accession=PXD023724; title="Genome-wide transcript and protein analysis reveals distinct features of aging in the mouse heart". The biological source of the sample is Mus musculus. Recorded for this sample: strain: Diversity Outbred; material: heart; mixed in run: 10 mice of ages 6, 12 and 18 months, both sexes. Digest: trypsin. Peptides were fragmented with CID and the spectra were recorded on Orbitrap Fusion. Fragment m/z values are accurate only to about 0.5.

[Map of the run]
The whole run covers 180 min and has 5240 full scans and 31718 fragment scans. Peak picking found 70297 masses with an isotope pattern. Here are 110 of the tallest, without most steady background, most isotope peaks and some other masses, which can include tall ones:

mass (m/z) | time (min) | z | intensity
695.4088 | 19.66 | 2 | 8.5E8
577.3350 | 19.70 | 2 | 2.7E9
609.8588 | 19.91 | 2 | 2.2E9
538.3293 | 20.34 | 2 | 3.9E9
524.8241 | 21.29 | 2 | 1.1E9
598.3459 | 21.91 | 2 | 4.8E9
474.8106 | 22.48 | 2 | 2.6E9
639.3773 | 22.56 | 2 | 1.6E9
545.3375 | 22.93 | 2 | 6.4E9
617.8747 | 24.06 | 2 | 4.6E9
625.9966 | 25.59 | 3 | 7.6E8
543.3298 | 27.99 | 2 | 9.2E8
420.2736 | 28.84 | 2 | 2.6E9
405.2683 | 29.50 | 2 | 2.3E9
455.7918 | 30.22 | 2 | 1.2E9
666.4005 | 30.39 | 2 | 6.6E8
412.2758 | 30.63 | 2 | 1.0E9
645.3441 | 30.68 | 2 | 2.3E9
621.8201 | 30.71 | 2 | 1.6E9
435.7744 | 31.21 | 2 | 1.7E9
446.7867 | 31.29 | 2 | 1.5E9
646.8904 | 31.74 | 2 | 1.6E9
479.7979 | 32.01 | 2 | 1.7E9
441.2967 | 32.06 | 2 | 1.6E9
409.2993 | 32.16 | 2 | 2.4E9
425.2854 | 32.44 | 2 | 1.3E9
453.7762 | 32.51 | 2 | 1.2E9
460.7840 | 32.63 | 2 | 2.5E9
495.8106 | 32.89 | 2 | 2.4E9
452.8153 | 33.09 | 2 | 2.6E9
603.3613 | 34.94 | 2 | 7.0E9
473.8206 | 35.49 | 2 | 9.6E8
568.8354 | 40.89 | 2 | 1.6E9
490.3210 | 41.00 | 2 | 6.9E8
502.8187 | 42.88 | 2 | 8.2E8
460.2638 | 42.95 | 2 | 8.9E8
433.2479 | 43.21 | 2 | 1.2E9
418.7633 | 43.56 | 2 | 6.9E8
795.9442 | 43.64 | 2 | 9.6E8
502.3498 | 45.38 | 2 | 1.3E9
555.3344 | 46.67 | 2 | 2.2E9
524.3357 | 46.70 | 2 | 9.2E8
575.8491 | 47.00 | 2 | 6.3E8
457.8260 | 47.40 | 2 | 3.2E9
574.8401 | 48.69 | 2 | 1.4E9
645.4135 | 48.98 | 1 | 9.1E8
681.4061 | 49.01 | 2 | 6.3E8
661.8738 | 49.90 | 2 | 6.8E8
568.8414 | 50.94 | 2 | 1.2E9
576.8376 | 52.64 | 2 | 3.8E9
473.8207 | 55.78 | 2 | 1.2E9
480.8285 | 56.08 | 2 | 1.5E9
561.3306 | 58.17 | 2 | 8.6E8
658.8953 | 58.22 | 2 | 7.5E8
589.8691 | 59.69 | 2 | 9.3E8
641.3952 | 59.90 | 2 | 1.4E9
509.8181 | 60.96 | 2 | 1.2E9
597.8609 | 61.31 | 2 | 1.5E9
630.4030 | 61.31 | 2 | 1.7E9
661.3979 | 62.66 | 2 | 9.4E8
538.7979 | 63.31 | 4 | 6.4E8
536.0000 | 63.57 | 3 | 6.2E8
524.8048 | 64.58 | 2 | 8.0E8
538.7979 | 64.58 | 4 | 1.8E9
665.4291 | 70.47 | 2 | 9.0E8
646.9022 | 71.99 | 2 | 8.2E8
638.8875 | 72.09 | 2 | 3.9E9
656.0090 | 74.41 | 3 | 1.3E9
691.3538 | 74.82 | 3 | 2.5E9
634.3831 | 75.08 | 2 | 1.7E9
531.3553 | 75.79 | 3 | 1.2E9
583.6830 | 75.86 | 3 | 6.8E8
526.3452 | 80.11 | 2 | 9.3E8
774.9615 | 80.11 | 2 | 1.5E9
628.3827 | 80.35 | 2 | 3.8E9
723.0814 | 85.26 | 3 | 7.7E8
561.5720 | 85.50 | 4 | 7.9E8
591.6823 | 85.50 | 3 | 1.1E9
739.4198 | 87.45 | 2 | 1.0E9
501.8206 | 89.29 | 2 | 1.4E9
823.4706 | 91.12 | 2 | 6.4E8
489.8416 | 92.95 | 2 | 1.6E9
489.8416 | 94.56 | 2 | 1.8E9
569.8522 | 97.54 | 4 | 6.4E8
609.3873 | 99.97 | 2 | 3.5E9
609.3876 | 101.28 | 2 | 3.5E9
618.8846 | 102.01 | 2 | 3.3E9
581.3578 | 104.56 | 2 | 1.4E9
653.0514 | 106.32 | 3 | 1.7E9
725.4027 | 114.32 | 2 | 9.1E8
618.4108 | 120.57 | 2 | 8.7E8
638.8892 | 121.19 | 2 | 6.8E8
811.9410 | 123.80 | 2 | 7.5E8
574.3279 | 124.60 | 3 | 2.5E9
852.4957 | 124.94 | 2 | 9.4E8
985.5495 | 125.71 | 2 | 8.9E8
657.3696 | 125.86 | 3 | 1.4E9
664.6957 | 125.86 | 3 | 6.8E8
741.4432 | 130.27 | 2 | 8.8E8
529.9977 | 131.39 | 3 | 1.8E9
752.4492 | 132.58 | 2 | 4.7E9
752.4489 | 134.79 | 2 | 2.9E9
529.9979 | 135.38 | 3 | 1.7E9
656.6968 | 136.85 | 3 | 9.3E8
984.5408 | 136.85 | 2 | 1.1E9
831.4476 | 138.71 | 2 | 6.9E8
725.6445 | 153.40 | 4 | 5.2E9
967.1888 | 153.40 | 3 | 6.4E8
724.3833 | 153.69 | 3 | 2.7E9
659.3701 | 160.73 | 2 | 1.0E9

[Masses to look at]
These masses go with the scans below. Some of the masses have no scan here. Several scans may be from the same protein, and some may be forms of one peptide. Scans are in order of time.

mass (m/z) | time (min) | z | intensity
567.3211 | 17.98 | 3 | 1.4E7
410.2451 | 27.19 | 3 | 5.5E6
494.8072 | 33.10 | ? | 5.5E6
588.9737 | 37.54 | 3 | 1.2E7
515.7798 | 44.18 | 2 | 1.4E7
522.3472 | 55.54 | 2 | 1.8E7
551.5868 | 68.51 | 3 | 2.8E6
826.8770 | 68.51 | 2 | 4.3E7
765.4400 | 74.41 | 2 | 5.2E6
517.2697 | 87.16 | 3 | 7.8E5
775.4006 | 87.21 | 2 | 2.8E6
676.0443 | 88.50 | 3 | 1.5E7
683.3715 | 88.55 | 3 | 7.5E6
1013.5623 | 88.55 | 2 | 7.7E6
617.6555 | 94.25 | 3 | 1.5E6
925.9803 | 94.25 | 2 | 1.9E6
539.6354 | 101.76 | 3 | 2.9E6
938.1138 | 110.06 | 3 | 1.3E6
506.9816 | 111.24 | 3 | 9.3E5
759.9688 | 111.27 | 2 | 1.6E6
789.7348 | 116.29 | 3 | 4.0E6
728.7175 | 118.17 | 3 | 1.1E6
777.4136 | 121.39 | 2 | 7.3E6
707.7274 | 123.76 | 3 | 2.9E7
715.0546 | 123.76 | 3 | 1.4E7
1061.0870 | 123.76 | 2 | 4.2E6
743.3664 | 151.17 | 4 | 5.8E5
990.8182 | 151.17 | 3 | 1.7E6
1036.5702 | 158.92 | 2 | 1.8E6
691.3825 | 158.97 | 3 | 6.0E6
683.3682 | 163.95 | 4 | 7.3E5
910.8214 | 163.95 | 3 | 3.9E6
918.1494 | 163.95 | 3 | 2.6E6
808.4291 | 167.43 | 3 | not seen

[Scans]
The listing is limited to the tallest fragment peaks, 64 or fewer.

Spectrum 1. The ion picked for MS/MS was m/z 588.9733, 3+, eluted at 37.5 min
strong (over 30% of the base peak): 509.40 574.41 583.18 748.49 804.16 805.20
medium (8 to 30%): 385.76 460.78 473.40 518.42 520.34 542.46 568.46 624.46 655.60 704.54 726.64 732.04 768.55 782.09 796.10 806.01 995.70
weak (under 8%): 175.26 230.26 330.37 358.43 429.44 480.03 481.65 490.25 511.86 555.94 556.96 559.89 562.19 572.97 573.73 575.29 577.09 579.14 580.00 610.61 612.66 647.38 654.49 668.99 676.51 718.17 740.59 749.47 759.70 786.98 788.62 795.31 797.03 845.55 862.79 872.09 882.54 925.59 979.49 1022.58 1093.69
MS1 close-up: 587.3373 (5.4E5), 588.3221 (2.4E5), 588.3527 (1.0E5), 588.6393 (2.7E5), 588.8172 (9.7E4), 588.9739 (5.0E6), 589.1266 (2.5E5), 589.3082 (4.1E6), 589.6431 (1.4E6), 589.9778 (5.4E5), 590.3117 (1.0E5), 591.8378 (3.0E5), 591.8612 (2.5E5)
Match: none found

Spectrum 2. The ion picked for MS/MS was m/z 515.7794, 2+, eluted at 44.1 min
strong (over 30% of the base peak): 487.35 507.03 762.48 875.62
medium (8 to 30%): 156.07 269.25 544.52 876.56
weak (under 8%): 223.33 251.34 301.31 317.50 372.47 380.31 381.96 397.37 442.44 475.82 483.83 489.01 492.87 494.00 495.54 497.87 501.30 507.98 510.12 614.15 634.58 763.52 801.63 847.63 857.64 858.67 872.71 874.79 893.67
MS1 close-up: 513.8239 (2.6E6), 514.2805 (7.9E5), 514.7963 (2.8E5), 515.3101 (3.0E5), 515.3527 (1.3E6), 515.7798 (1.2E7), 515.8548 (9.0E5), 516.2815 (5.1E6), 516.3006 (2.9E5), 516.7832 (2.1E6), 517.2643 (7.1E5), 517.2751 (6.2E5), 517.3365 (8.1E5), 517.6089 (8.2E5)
Match: [TMT6plex]-AADFQLH
Chance of being right: 99%
Protein: Non-selective voltage-gated ion channel VDAC3 (Vdac3, Q60931)
Ions assigned: b(6) at 875.62, b(5) at 762.48, parent-H2O²⁺ at 507.03, b(3) at 487.35, y(1) at 156.07, y(4) at 544.52, y(2) at 269.25, b(6) isotope at 876.56, b(4) at 634.58, a(6) at 847.63, y(2)-H2O at 251.34, b(5) isotope at 763.52

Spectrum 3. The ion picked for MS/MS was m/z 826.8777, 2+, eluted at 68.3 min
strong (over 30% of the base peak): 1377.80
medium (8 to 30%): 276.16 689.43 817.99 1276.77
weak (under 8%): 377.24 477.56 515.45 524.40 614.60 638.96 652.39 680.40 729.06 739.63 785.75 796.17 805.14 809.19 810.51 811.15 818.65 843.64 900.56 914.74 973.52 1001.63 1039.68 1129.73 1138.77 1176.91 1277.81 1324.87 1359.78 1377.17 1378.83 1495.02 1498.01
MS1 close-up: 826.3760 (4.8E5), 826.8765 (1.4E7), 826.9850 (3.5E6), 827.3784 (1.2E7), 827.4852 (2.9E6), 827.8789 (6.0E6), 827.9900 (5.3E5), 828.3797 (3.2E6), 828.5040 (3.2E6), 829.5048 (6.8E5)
Match: [TMT6plex]-YESAYGTQFTPC[Carbamidomethyl]
Chance of being right: 99%
Protein: Trifunctional enzyme subunit alpha, mitochondrial (Hadha, Q8BMS1)
Ions assigned: b(10) at 1377.80, y(2) at 276.16, parent-H2O²⁺ at 817.99, b(9) at 1276.77, b(4) at 680.40, b(8) at 1129.73, b(7) at 1001.63, y(7) at 810.51, y(3) at 377.24, b(10) isotope at 1378.83, b(10)-H2O at 1359.78, y(8) at 973.52, b(5) at 843.64, y(5) at 652.39, y(4) at 524.40, b(9) isotope at 1277.81, b(6) at 900.56

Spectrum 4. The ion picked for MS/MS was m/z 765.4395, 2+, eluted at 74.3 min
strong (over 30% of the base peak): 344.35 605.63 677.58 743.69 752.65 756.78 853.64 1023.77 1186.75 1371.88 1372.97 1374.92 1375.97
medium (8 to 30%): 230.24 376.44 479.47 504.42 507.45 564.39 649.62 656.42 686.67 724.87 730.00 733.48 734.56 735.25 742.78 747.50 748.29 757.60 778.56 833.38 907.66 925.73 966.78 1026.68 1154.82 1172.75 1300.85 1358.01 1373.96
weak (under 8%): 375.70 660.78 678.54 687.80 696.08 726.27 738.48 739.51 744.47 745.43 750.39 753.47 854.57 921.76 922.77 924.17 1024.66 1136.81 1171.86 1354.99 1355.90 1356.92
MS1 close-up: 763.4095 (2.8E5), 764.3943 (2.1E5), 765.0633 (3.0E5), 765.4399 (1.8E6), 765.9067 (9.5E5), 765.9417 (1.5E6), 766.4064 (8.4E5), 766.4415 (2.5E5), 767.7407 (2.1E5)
Match: [TMT6plex]-NYGLTFTQK[TMT6plex]
Chance of being right: 99%
Protein: Non-selective voltage-gated ion channel VDAC3 (Vdac3, Q60931)
Ions assigned: parent-H2O²⁺ at 756.78, y(5) at 853.64, y(7) at 1023.77, y(3) at 605.63, y(8) at 1186.75, y(4) at 752.65, b(4) at 677.58, b(1) at 344.35, y(1) at 376.44, b(5) at 778.56, b(2) at 507.45, b(3) at 564.39, y(2) at 504.42, a(2) at 479.47, b(8) at 1154.82, b(6) at 925.73, b(7) at 1026.68, b(6)-H2O at 907.66, y(6) at 966.78, y(7) isotope at 1024.66, b(8)-H2O at 1136.81, y(5) isotope at 854.57, y(4) isotope at 753.47, b(4) isotope at 678.54

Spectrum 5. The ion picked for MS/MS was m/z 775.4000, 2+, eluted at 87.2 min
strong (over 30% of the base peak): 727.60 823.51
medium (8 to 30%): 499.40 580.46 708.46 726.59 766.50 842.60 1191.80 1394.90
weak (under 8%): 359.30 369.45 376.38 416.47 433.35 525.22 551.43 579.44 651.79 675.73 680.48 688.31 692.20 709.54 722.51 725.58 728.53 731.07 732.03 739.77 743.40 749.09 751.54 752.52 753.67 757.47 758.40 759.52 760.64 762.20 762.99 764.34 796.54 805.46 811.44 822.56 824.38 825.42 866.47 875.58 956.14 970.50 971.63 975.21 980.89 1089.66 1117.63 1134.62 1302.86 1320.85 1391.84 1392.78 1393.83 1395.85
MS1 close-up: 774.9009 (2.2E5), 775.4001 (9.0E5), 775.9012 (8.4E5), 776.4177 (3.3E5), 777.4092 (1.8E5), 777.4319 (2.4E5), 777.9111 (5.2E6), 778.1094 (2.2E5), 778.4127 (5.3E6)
Match: [TMT6plex]-EGYEN[Deamidated]FFGK[TMT6plex]
Chance of being right: 99%
Protein: Cytosolic 5'-nucleotidase 3A (Nt5c3a, Q9D020)
Ions assigned: y(4) at 727.60, b(5) at 823.51, y(5) at 842.60, b(4) at 708.46, y(8) at 1191.80, parent-H2O²⁺ at 766.50, y(3) at 580.46, b(3) at 579.44, b(6) at 970.50, y(2) at 433.35, b(5) isotope at 824.38, y(4) isotope at 728.53, a(3) at 551.43, b(1) at 359.30, y(1) at 376.38, a(4) at 680.48

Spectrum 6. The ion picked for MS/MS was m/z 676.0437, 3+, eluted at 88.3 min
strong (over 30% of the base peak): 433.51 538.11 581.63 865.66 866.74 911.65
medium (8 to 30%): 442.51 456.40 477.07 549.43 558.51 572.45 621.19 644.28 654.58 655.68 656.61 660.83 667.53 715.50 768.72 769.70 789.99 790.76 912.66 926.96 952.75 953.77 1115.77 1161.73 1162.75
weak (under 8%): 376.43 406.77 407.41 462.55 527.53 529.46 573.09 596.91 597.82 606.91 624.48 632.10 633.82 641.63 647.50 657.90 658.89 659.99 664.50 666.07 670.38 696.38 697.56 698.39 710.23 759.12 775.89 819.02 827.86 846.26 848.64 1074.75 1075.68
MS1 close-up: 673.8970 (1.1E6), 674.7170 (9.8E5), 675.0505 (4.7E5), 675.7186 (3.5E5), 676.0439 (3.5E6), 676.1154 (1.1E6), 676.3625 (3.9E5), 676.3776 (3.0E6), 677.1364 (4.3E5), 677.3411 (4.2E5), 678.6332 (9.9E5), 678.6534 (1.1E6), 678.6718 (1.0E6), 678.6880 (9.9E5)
Match: [TMT6plex]-LEEGGPVYSPPAQVVVR
Chance of being right: 90%
Protein: Mitochondrial proton/calcium exchanger protein (Letm1, Q9Z2I0)
Ions assigned: y(8)²⁺ at 433.51, y(8) at 865.66, b(9)²⁺ at 581.63, b(8)²⁺ at 538.11, b(7) at 911.65, y(8) isotope at 866.74, y(9) at 952.75, b(9) at 1161.73, b(7)²⁺ at 456.40, b(7) isotope at 912.66, b(5) at 715.50, y(9)²⁺ at 477.07, y(12)²⁺ at 656.61, y(7) at 768.72, y(10)²⁺ at 558.51, b(9)-H2O²⁺ at 572.45, y(9) isotope at 953.77, b(9) isotope at 1162.75, y(6)-NH3 at 654.58, y(10)-H2O²⁺ at 549.43, b(16)²⁺ at 926.96, b(10)-H2O²⁺ at 621.19, y(10) at 1115.77, b(8) at 1074.75, y(8)-NH3 at 848.64, b(8) isotope at 1075.68

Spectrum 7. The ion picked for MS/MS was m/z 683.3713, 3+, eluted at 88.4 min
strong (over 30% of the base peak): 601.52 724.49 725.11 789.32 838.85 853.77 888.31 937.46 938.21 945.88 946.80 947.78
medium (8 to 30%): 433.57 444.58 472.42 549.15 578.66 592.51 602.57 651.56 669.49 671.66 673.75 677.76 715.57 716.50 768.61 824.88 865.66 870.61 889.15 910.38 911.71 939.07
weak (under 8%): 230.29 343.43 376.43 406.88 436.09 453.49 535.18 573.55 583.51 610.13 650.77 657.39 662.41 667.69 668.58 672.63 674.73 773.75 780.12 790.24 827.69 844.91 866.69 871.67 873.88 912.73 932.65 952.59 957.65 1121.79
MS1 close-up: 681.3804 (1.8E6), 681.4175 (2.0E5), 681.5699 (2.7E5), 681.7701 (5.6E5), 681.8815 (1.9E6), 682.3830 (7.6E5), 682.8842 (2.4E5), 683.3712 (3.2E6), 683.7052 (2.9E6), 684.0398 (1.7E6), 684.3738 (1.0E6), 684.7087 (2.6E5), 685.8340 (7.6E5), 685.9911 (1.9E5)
Match: not identified

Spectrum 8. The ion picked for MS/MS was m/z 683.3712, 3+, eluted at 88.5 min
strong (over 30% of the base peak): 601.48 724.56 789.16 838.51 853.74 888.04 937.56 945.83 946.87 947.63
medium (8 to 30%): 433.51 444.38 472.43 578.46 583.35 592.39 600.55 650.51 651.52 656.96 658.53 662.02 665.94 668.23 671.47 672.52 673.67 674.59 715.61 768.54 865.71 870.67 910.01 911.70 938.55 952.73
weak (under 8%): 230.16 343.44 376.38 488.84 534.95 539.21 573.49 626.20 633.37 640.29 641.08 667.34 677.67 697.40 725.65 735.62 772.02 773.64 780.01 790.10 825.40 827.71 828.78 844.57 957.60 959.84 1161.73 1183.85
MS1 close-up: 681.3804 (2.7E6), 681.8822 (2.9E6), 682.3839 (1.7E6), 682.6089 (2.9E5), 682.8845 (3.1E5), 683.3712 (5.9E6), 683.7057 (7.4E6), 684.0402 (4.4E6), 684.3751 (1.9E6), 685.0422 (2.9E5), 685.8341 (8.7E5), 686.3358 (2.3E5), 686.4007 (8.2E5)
Match: no reliable match

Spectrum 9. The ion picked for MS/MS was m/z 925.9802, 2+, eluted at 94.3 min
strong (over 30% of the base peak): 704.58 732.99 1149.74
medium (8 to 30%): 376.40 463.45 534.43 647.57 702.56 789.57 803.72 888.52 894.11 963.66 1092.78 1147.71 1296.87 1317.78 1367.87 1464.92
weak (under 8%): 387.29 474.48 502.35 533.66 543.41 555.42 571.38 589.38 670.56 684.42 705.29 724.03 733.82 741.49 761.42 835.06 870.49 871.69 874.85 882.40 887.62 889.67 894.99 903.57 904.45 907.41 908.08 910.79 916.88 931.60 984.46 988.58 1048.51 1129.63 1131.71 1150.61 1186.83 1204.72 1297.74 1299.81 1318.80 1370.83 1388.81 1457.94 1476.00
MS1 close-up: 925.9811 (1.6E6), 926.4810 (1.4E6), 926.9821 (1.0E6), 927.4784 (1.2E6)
Match: TGDLPAFGEC[Carbamidomethyl]VGIASK[TMT6plex]
Chance of being right: 99%
Protein: Talin-2 (Tln2, Q71LX4)
Ions assigned: y(12)²⁺ at 732.99, y(9) at 1149.74, y(5) at 704.58, y(3) at 534.43, y(10) at 1296.87, y(12) at 1464.92, b(13) at 1317.78, y(7) at 963.66, y(13)²⁺ at 789.57, b(11) at 1147.71, y(6) at 803.72, y(4) at 647.57, y(8) at 1092.78, y(2) at 463.45, y(11) at 1367.87, y(1) at 376.40, b(9) at 888.52, b(7) at 702.56, b(7)-H2O at 684.42, b(14) at 1388.81, b(9)-H2O at 870.49, b(10) at 1048.51, y(12)-H2O²⁺ at 724.03, b(6) at 555.42, b(12) at 1204.72, b(8)-H2O at 741.49, b(13)-H2O at 1299.81, b(11)-H2O at 1129.63, b(14)-H2O at 1370.83, y(10) isotope at 1297.74, b(4) at 387.29, b(13) isotope at 1318.80, y(9)-H2O at 1131.71, b(9) isotope at 889.67, y(9) isotope at 1150.61

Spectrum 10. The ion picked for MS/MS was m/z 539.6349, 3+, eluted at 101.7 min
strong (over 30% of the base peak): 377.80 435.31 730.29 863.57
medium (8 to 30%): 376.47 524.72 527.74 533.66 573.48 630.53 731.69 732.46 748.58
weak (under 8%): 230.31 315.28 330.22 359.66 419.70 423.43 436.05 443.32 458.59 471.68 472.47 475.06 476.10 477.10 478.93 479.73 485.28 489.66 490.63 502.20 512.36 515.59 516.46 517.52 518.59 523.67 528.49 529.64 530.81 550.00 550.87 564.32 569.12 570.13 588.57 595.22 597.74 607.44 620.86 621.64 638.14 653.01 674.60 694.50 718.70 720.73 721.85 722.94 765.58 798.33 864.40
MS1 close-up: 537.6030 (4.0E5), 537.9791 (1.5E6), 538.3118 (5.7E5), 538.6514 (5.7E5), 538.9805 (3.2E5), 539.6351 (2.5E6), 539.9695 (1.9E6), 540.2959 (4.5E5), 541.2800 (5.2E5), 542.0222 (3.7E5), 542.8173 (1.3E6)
Match: [TMT6plex]-LEFEDGSVLK[TMT6plex] with a sodium ion in place of a proton (+21.982 Da); the site is not settled
Chance of being right: 90%
Protein: Ubiquitin carboxyl-terminal hydrolase isozyme L1 (Uchl1, Q9R0P9)
Ions assigned: y(6)²⁺ at 435.31, b(4) at 748.58, y(1) at 376.47, y(8)²⁺ at 573.48, y(3) at 588.57

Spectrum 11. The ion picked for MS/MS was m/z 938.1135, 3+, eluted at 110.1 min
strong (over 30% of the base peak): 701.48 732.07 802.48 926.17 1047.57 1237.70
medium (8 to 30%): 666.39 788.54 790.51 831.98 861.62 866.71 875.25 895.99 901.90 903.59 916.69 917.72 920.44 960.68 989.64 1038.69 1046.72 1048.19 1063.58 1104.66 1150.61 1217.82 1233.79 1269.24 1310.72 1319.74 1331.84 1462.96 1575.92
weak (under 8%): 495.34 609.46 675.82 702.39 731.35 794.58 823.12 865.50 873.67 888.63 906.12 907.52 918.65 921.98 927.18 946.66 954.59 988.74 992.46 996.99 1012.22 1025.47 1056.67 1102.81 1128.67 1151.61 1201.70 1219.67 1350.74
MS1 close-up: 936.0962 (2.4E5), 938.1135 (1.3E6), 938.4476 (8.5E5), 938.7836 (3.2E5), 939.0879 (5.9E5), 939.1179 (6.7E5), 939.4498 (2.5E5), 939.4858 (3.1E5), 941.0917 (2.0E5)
Match: [TMT6plex]-PGC[Carbamidomethyl]FVAGADINMLSSC[Carbamidomethyl]TTPQEATR
Chance of being right: 99%
Protein: Trifunctional enzyme subunit alpha, mitochondrial (Hadha, Q8BMS1)
Ions assigned: y(6) at 701.48, b(12)²⁺ at 732.07, b(18)-H2O²⁺ at 1047.57, y(11) at 1237.70, y(7) at 802.48, b(13)²⁺ at 788.54, y(8) at 903.59, y(10) at 1150.61, b(14)²⁺ at 831.98, b(8) at 989.64, b(5) at 790.51, b(6) at 861.62, b(23)²⁺ at 1319.74, b(21)²⁺ at 1233.79, b(12) at 1462.96, b(13) at 1575.92, b(15)-H2O²⁺ at 866.71, y(9) at 1063.58, b(9) at 1104.66, b(10) at 1217.82, b(22)²⁺ at 1269.24, b(23)-H2O²⁺ at 1310.72, b(11) at 1331.84, b(18)²⁺ at 1056.67, y(11)-H2O at 1219.67, y(6) isotope at 702.39, b(14)-H2O²⁺ at 823.12, b(16)-H2O²⁺ at 946.66, y(10) isotope at 1151.61, y(19)²⁺ at 1012.22, y(12) at 1350.74, y(12)²⁺ at 675.82

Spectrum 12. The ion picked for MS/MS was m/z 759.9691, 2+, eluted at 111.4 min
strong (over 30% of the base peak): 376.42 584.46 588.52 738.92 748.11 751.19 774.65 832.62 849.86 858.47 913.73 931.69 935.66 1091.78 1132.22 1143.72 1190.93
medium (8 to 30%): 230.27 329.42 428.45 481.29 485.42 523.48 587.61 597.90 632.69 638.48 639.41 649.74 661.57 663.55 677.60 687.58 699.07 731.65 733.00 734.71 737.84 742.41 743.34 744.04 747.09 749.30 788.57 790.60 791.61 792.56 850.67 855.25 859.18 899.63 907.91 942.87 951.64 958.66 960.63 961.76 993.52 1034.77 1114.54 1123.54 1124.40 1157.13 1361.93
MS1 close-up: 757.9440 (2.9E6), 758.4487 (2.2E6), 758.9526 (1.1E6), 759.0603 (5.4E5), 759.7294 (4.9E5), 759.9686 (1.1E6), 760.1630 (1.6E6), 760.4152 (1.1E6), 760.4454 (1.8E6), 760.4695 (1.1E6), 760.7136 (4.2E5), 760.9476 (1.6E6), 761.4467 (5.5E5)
Match: [TMT6plex]-VVGVFTVPDK[TMT6plex]
Chance of being right: 99%
Protein: Mitochondrial 10-formyltetrahydrofolate dehydrogenase (Aldh1l2, Q8K009)
Ions assigned: y(3) at 588.52, y(1) at 376.42, b(9) at 1143.72, parent-H2O²⁺ at 751.19, b(7) at 931.69, b(7)-H2O at 913.73, y(8) at 1091.78, y(6) at 935.66, b(4) at 584.46, b(6) at 832.62, y(9) at 1190.93, b(5) at 731.65, y(5) at 788.57, b(3) at 485.42, b(1) at 329.42, y(4) at 687.58, b(2) at 428.45, y(7) at 1034.77

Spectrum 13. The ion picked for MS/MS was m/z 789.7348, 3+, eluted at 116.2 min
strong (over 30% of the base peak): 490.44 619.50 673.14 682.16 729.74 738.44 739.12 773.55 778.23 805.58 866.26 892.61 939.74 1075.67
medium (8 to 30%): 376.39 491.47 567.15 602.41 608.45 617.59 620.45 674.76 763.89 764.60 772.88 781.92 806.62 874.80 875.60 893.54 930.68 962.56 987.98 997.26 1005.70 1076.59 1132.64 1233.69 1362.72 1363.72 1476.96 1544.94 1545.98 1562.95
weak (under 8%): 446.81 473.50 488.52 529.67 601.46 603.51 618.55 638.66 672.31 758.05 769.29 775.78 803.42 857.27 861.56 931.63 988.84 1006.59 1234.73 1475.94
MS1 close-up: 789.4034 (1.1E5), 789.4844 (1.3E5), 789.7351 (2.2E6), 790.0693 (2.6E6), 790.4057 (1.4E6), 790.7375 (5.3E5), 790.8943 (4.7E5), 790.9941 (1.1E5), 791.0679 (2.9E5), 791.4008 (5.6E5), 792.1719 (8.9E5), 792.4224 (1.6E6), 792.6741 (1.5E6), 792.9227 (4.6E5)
Match: [TMT6plex]-WNTDN[Deamidated]TLGTEISWENK[TMT6plex]
Chance of being right: 55%
Competing matches: [TMT6plex]-WN[Deamidated]TDNTLGTEISWENK[TMT6plex] (confidence 40%)
Protein: Non-selective voltage-gated ion channel VDAC3 (Vdac3, Q60931)
Ions assigned (best match): b(10)-H2O²⁺ at 673.14, y(2) at 490.44, y(5) at 892.61, y(3) at 619.50, b(11)²⁺ at 738.44, b(13)-H2O²⁺ at 866.26, b(10)²⁺ at 682.16, b(7) at 1075.67, y(4) at 805.58, b(14)²⁺ at 939.74, b(11)-H2O²⁺ at 729.74, y(5) isotope at 893.54, y(3)-NH3 at 602.41, b(14)-H2O²⁺ at 930.68, y(6) at 1005.70, b(7) isotope at 1076.59, b(9)-H2O²⁺ at 608.45, b(6) at 962.56, b(12)-H2O at 1544.94, y(2) isotope at 491.47, b(12)-H2O isotope at 1545.98, b(9)²⁺ at 617.59, y(1) at 376.39, y(4) isotope at 806.62, b(9) at 1233.69, b(10) at 1362.72, b(8)²⁺ at 567.15, y(3) isotope at 620.45, b(8) at 1132.64, b(12)²⁺ at 781.92, b(10) isotope at 1363.72, b(12) at 1562.95, b(11) at 1475.94, y(5)²⁺ at 446.81, b(5) at 861.56, b(9) isotope at 1234.73, y(6) isotope at 1006.59, y(2)-NH3 at 473.50, y(3)-H2O at 601.46

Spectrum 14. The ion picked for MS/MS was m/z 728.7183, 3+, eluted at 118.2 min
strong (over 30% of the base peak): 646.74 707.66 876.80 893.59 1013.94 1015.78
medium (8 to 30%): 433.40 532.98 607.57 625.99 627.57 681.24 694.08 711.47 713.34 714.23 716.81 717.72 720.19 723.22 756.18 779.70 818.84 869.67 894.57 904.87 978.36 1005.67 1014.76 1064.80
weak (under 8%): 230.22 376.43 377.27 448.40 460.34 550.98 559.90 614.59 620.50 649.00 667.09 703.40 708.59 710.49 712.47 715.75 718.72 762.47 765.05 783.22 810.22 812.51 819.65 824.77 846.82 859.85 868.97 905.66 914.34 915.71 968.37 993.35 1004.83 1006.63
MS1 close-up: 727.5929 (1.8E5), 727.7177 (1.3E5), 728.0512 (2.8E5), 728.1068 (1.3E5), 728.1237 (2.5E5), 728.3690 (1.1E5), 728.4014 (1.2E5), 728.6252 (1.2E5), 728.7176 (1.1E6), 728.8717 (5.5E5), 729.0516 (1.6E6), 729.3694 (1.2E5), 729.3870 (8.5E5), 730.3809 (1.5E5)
Match: no confident match

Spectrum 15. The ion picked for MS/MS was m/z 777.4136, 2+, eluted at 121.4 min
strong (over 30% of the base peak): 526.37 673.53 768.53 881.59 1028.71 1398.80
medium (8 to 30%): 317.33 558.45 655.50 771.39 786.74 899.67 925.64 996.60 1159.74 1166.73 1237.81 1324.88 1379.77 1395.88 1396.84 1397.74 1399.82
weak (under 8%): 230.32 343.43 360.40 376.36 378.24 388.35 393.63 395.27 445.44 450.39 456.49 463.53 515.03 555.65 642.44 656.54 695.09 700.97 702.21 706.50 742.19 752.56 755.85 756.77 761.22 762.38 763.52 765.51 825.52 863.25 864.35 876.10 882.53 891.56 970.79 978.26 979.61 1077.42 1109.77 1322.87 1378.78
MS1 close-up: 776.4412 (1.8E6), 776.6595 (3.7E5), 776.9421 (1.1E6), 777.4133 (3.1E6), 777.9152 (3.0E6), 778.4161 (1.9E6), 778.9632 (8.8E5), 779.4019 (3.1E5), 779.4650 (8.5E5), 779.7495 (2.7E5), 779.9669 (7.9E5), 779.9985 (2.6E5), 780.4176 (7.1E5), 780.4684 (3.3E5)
Match: [TMT6plex]-SAGLDLLEMYGR
Chance of being right: 99%
Protein: Enoyl-CoA delta isomerase 1, mitochondrial (Eci1, P42125)
Ions assigned: y(7) at 881.59, b(5) at 673.53, b(8) at 1028.71, y(4) at 526.37, y(10) at 1166.73, b(7) at 899.67, y(11) at 1237.81, b(6) at 786.74, b(9) at 1159.74, b(4) at 558.45, y(8) at 996.60, b(11) at 1379.77, b(1) at 317.33, b(5)-H2O or y(5) at 655.50, y(7) isotope at 882.53, b(3) at 445.44, b(10) at 1322.87, y(9) at 1109.77, y(3) at 395.27, b(2) at 388.35, y(8)-NH3 at 979.61, y(3)-NH3 at 378.24, a(2) at 360.40, y(9)²⁺ at 555.65

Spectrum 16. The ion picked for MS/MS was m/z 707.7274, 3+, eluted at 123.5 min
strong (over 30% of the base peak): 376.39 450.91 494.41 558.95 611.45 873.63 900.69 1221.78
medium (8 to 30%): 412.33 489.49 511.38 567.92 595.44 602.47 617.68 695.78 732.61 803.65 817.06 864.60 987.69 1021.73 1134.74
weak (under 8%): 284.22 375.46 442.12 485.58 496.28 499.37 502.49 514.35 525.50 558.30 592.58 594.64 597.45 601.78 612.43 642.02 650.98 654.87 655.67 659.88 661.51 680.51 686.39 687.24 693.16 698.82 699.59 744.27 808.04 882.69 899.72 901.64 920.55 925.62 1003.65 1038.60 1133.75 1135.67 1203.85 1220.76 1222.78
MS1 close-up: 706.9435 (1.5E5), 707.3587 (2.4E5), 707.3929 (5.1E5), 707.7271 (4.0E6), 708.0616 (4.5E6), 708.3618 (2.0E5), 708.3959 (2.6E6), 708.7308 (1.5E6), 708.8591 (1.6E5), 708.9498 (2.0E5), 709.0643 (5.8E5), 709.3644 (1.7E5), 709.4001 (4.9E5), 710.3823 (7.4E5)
Match: [TMT6plex]-AMYLPDTLSPADQLK[TMT6plex]
Chance of being right: 99%
Protein: Mitochondrial proton/calcium exchanger protein (Letm1, Q9Z2I0)
Ions assigned: b(14)²⁺ at 873.63, y(6)²⁺ at 450.91, y(6) at 900.69, b(9)²⁺ at 611.45, b(9) at 1221.78, y(1) at 376.39, b(8)-H2O²⁺ at 558.95, y(7)²⁺ at 494.41, b(8) at 1134.74, y(2) at 489.49, y(7) at 987.69, b(3) at 595.44, b(8)²⁺ at 567.92, b(11)²⁺ at 695.78, b(7)²⁺ at 511.38, y(4) at 732.61, b(9)-H2O²⁺ at 602.47, b(13)²⁺ at 817.06, y(3) at 617.68, b(14)-H2O²⁺ at 864.60, b(7) at 1021.73, y(5) at 803.65, a(4) at 680.51, b(6) at 920.55, b(7)-H2O at 1003.65, b(9) isotope at 1222.78, b(13)-H2O²⁺ at 808.04, y(6)-H2O at 882.69, y(6) isotope at 901.64, b(8) isotope at 1135.67

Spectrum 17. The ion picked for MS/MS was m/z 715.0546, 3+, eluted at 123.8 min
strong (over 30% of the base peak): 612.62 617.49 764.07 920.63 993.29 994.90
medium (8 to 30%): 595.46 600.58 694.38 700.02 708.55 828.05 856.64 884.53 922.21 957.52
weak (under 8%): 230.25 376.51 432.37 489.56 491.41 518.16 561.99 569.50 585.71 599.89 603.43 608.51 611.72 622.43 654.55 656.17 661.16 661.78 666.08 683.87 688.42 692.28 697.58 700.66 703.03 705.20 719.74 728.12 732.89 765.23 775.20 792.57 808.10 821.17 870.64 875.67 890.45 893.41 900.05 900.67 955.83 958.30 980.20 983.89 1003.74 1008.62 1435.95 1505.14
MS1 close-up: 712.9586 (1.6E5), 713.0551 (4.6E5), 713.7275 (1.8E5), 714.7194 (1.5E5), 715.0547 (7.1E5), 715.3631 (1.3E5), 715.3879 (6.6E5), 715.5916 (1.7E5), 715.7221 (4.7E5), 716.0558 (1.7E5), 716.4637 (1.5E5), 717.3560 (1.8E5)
Match: none found

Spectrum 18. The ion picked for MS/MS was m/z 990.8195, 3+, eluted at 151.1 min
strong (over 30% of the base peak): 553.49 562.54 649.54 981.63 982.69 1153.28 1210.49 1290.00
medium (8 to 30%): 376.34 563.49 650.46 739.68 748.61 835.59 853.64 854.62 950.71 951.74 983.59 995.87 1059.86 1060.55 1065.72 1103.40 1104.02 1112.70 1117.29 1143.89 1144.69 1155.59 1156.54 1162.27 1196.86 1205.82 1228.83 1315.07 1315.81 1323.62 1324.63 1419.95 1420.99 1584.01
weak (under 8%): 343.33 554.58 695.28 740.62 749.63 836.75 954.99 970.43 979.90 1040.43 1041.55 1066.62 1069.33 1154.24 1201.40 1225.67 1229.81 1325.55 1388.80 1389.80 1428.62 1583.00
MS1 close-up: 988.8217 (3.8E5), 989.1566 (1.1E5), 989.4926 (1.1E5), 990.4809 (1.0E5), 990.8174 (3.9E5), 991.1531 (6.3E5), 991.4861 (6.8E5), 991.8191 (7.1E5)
Match: [TMT6plex]-LPIWNQPPDEYC[Carbamidomethyl]YDDSVSWK[TMT6plex]
Chance of being right: 99%
Protein: Ammonium transporter Rh type A (Rhag, Q9QUT0)
Ions assigned: y(3) at 649.54, b(6) at 981.63, b(6) isotope at 982.69, y(2) at 562.54, b(3) at 553.49, y(3) isotope at 650.46, y(1) at 376.34, y(15)²⁺ or b(15)-H2O²⁺ at 1059.86, b(5) at 853.64, y(5) at 835.59, y(4) at 748.61, y(6) at 950.71, b(4) at 739.68, y(2) isotope at 563.49, y(6) isotope at 951.74, y(7) at 1065.72, y(8) at 1228.83, b(10) isotope at 1420.99, b(16)-H2O²⁺ at 1103.40, b(10) at 1419.95, y(19)²⁺ at 1315.07, y(14)²⁺ at 995.87, b(1) at 343.33, b(3) isotope at 554.58, y(5) isotope at 836.75, y(4) isotope at 749.63, b(11) at 1583.00, y(8) isotope at 1229.81, y(9) at 1388.80

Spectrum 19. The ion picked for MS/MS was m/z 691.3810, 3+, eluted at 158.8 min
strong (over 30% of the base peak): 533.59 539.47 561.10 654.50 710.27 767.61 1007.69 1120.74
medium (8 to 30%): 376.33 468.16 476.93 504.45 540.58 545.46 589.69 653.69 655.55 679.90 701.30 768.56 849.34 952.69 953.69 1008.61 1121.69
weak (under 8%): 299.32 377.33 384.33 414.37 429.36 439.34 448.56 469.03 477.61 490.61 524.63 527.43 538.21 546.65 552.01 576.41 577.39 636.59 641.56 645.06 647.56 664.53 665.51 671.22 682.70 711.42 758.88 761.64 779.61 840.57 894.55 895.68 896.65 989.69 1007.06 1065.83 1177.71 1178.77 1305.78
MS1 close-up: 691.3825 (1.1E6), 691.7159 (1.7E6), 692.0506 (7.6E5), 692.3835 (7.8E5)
Match: [TMT6plex]-DSIFSN[Deamidated]LIGQLDYK[TMT6plex]
Chance of being right: 98%
Protein: Trifunctional enzyme subunit alpha, mitochondrial (Hadha, Q8BMS1)
Ions assigned: b(11)²⁺ at 710.27, y(3) at 654.50, b(8)²⁺ at 561.10, y(4) at 767.61, b(7) at 1007.69, b(8) at 1120.74, y(7)²⁺ at 533.59, y(2) at 539.47, b(13)²⁺ at 849.34, y(6) at 952.69, b(10)²⁺ at 653.69, y(6)²⁺ at 476.93, y(1) at 376.33, b(8) isotope at 1121.69, b(7) isotope at 1008.61, b(3) at 545.46, y(3) isotope at 655.55, y(4) isotope at 768.56, b(9)²⁺ at 589.69, b(7)²⁺ at 504.45, y(6) isotope at 953.69, y(2) isotope at 540.58, b(11)-H2O²⁺ at 701.30, b(3)-H2O at 527.43, y(5) at 895.68, y(7) at 1065.83, b(9) at 1177.71, b(8)-H2O²⁺ at 552.01, b(2)-H2O at 414.37, b(3) isotope at 546.65, a(4) at 664.53, b(6) at 894.55, y(1) isotope at 377.33, y(4)²⁺ at 384.33, b(5) at 779.61, b(10) at 1305.78, y(9)²⁺ at 647.56, y(5) isotope at 896.65, b(7)-H2O at 989.69

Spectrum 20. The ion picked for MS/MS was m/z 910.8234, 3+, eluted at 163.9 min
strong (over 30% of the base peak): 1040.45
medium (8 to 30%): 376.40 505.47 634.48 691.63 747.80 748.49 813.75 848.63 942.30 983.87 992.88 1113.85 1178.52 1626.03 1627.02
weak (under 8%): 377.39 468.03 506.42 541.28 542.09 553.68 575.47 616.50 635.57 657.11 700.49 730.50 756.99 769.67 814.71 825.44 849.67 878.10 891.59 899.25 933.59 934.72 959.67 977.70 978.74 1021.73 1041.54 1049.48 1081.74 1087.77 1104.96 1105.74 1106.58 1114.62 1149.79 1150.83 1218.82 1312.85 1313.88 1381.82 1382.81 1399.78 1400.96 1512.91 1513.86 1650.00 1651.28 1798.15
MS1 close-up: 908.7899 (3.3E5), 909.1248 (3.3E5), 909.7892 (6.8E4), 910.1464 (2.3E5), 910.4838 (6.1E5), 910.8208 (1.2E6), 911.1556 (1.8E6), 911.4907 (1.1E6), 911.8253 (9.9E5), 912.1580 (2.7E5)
Match: [TMT6plex]-IGITNYEEYSLIQETIEEK[TMT6plex]
Chance of being right: 99%
Protein: Talin-2 (Tln2, Q71LX4)
Ions assigned: b(16)-H2O²⁺ at 1040.45, y(3) at 634.48, b(14)²⁺ at 942.30, b(15)-H2O²⁺ at 983.87, b(12)²⁺ at 813.75, b(15)²⁺ at 992.88, y(1) at 376.40, y(2) at 505.47, b(12) at 1626.03, y(5) at 848.63, b(10)-H2O²⁺ at 691.63, b(12) isotope at 1627.02, b(18)²⁺ at 1178.52, b(17)²⁺ at 1113.85, y(6) at 977.70, y(3)-H2O at 616.50, y(7) at 1105.74, b(11) at 1512.91, b(11) isotope at 1513.86, b(9) at 1312.85, y(3) isotope at 635.57, y(6)-H2O at 959.67, y(5) isotope at 849.67, y(7)-H2O at 1087.77, y(6) isotope at 978.74, b(8) at 1149.79, b(10)-NH3 at 1382.81, y(8) at 1218.82, y(10)-H2O at 1400.96, y(7) isotope at 1106.58, b(9)²⁺ at 657.11, b(8) isotope at 1150.83, y(1) isotope at 377.39, y(2) isotope at 506.42, b(6) at 891.59, b(10) at 1399.78, b(11)²⁺ at 756.99, b(10)-H2O at 1381.82

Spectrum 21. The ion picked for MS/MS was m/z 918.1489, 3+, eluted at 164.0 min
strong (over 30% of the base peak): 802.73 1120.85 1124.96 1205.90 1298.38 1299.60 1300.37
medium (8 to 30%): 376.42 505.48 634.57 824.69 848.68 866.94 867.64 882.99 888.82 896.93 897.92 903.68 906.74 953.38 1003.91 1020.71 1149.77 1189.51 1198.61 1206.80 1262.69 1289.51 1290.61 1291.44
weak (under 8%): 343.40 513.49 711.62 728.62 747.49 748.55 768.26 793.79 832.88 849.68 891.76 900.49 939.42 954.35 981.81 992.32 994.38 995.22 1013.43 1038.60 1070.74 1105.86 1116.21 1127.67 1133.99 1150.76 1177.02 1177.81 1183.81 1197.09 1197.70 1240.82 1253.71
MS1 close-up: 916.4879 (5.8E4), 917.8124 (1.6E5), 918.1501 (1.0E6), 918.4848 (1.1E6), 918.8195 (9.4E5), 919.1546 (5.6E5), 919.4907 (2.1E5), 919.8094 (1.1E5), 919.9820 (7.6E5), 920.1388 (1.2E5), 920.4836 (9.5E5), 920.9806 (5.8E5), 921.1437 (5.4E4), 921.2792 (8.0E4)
Against scan 20, the neutral mass is about 21.98 Da heavier. Recurring here: scan 20's b(6), b(8), y(1), y(2), y(3) and y(5). Shifted by that mass, divided by the ion's charge: that scan's b(14)²⁺ to 953.38, b(15)²⁺ to 1003.91, b(17)²⁺ to 1124.96, b(18)²⁺ to 1189.51, y(7) to 1127.67.
Match: [TMT6plex]-IGITNYEEYSLIQETIEEK[TMT6plex], carrying a sodium ion in place of a proton (+21.982 Da) at an undetermined site
Chance of being right: 90%
Protein: Talin-2 (Tln2, Q71LX4)
Ions assigned: y(18)²⁺ at 1205.90, b(17)²⁺ at 1124.96, y(16)²⁺ at 1120.85, y(11)²⁺ at 802.73, b(14)²⁺ at 953.38, b(15)²⁺ at 1003.91, b(18)²⁺ at 1189.51, b(8) at 1149.77, y(5) at 848.68, y(12)²⁺ at 866.94, y(2) at 505.48, y(1) at 376.42, b(7) at 1020.71, y(3) at 634.57, b(6) at 891.76, y(7) at 1127.67, b(5)-NH3 at 711.62, b(3) at 513.49, b(1) at 343.40, y(5) isotope at 849.68, y(14)²⁺ at 1013.43, b(8) isotope at 1150.76, y(8) at 1240.82, y(4) at 747.49, b(5) at 728.62

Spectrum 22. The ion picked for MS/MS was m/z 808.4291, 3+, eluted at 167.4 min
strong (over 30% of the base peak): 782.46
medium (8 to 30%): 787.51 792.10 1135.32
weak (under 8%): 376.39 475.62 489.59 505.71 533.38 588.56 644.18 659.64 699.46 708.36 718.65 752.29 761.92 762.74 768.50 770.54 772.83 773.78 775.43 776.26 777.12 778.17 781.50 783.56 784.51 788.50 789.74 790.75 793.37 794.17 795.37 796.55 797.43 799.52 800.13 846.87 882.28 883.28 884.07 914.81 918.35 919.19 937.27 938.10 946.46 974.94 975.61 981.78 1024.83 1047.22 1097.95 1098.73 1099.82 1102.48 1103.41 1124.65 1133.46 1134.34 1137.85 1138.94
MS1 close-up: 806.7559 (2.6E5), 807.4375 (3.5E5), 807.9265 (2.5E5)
Match: [TMT6plex]-TSDQAYIEFESIEAIVK[TMT6plex] with a sodium ion in place of a proton (+21.982 Da) (unlocalised)
Chance of being right: 40%
Protein: Phosphatidylinositol 3,4,5-trisphosphate 5-phosphatase 2 (Inppl1, Q6P549), if the peptide is right
Ions assigned: b(3) at 533.38, y(1) at 376.39, y(16)²⁺ at 1047.22, y(3) at 588.56

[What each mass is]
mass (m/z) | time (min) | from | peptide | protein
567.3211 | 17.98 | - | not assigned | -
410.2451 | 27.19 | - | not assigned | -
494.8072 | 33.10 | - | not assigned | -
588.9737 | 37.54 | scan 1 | not assigned | -
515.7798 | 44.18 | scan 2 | [TMT6plex]-AADFQLH | Vdac3
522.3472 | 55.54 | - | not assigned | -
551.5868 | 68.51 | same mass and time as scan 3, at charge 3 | [TMT6plex]-YESAYGTQFTPC[Carbamidomethyl] | Hadha
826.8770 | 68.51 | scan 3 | [TMT6plex]-YESAYGTQFTPC[Carbamidomethyl] | Hadha
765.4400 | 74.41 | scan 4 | [TMT6plex]-NYGLTFTQK[TMT6plex] | Vdac3
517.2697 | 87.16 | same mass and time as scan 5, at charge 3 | [TMT6plex]-EGYEN[Deamidated]FFGK[TMT6plex] | Nt5c3a
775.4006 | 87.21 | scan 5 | [TMT6plex]-EGYEN[Deamidated]FFGK[TMT6plex] | Nt5c3a
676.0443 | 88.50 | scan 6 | [TMT6plex]-LEEGGPVYSPPAQVVVR | Letm1
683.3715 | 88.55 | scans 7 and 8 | not assigned | -
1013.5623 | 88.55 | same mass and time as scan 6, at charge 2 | [TMT6plex]-LEEGGPVYSPPAQVVVR | Letm1
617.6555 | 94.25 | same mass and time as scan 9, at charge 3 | TGDLPAFGEC[Carbamidomethyl]VGIASK[TMT6plex] | Tln2
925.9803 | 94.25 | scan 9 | TGDLPAFGEC[Carbamidomethyl]VGIASK[TMT6plex] | Tln2
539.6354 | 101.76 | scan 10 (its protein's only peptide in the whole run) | [TMT6plex]-LEFEDGSVLK[TMT6plex] plus a sodium ion in place of a proton (+21.982 Da), site not determined | Uchl1 (rests on one peptide)
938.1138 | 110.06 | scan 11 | [TMT6plex]-PGC[Carbamidomethyl]FVAGADINMLSSC[Carbamidomethyl]TTPQEATR | Hadha
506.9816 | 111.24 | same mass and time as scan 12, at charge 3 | [TMT6plex]-VVGVFTVPDK[TMT6plex] | Aldh1l2
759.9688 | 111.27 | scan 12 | [TMT6plex]-VVGVFTVPDK[TMT6plex] | Aldh1l2
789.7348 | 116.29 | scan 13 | [TMT6plex]-WNTDN[Deamidated]TLGTEISWENK[TMT6plex] (site uncertain) | Vdac3
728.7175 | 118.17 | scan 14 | not assigned | -
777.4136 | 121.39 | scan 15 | [TMT6plex]-SAGLDLLEMYGR | Eci1
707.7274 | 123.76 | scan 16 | [TMT6plex]-AMYLPDTLSPADQLK[TMT6plex] | Letm1
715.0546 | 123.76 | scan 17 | not assigned | -
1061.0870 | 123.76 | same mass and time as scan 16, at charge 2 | [TMT6plex]-AMYLPDTLSPADQLK[TMT6plex] | Letm1
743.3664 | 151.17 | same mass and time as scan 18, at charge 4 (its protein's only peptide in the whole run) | [TMT6plex]-LPIWNQPPDEYC[Carbamidomethyl]YDDSVSWK[TMT6plex] | Rhag (rests on one peptide)
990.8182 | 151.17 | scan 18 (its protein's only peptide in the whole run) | [TMT6plex]-LPIWNQPPDEYC[Carbamidomethyl]YDDSVSWK[TMT6plex] | Rhag (rests on one peptide)
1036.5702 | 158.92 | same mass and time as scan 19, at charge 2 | [TMT6plex]-DSIFSN[Deamidated]LIGQLDYK[TMT6plex] | Hadha
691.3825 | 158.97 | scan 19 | [TMT6plex]-DSIFSN[Deamidated]LIGQLDYK[TMT6plex] | Hadha
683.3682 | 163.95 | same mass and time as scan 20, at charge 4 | [TMT6plex]-IGITNYEEYSLIQETIEEK[TMT6plex] | Tln2
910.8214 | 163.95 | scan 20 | [TMT6plex]-IGITNYEEYSLIQETIEEK[TMT6plex] | Tln2
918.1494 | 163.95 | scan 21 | [TMT6plex]-IGITNYEEYSLIQETIEEK[TMT6plex] with a sodium ion in place of a proton (+21.982 Da) (unlocalised) | Tln2
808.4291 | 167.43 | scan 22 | [TMT6plex]-TSDQAYIEFESIEAIVK[TMT6plex] with a sodium ion in place of a proton (+21.982 Da); the site is not settled (only a guess) | Inppl1, if the peptide is right

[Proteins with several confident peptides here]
- Scans 2, 4 and 13: 3 peptides of Non-selective voltage-gated ion channel VDAC3 (Vdac3, Q60931). These scans cover residues 66-90 and 175-181 of its 283 residues.
- Scans 3, 11 and 19: 3 peptides of Trifunctional enzyme subunit alpha, mitochondrial (Hadha, Q8BMS1). These scans cover residues 95-118, 423-436 and 736-747 of its 763 residues.
- Scans 6 and 16: 2 peptides of Mitochondrial proton/calcium exchanger protein (Letm1, Q9Z2I0). These scans cover residues 133-149 and 419-433 of its 738 residues.
- Scans 9, 20 and 21: 2 peptides of Talin-2 (Tln2, Q71LX4). These scans cover residues 121-139 and 1419-1434 of its 2375 residues.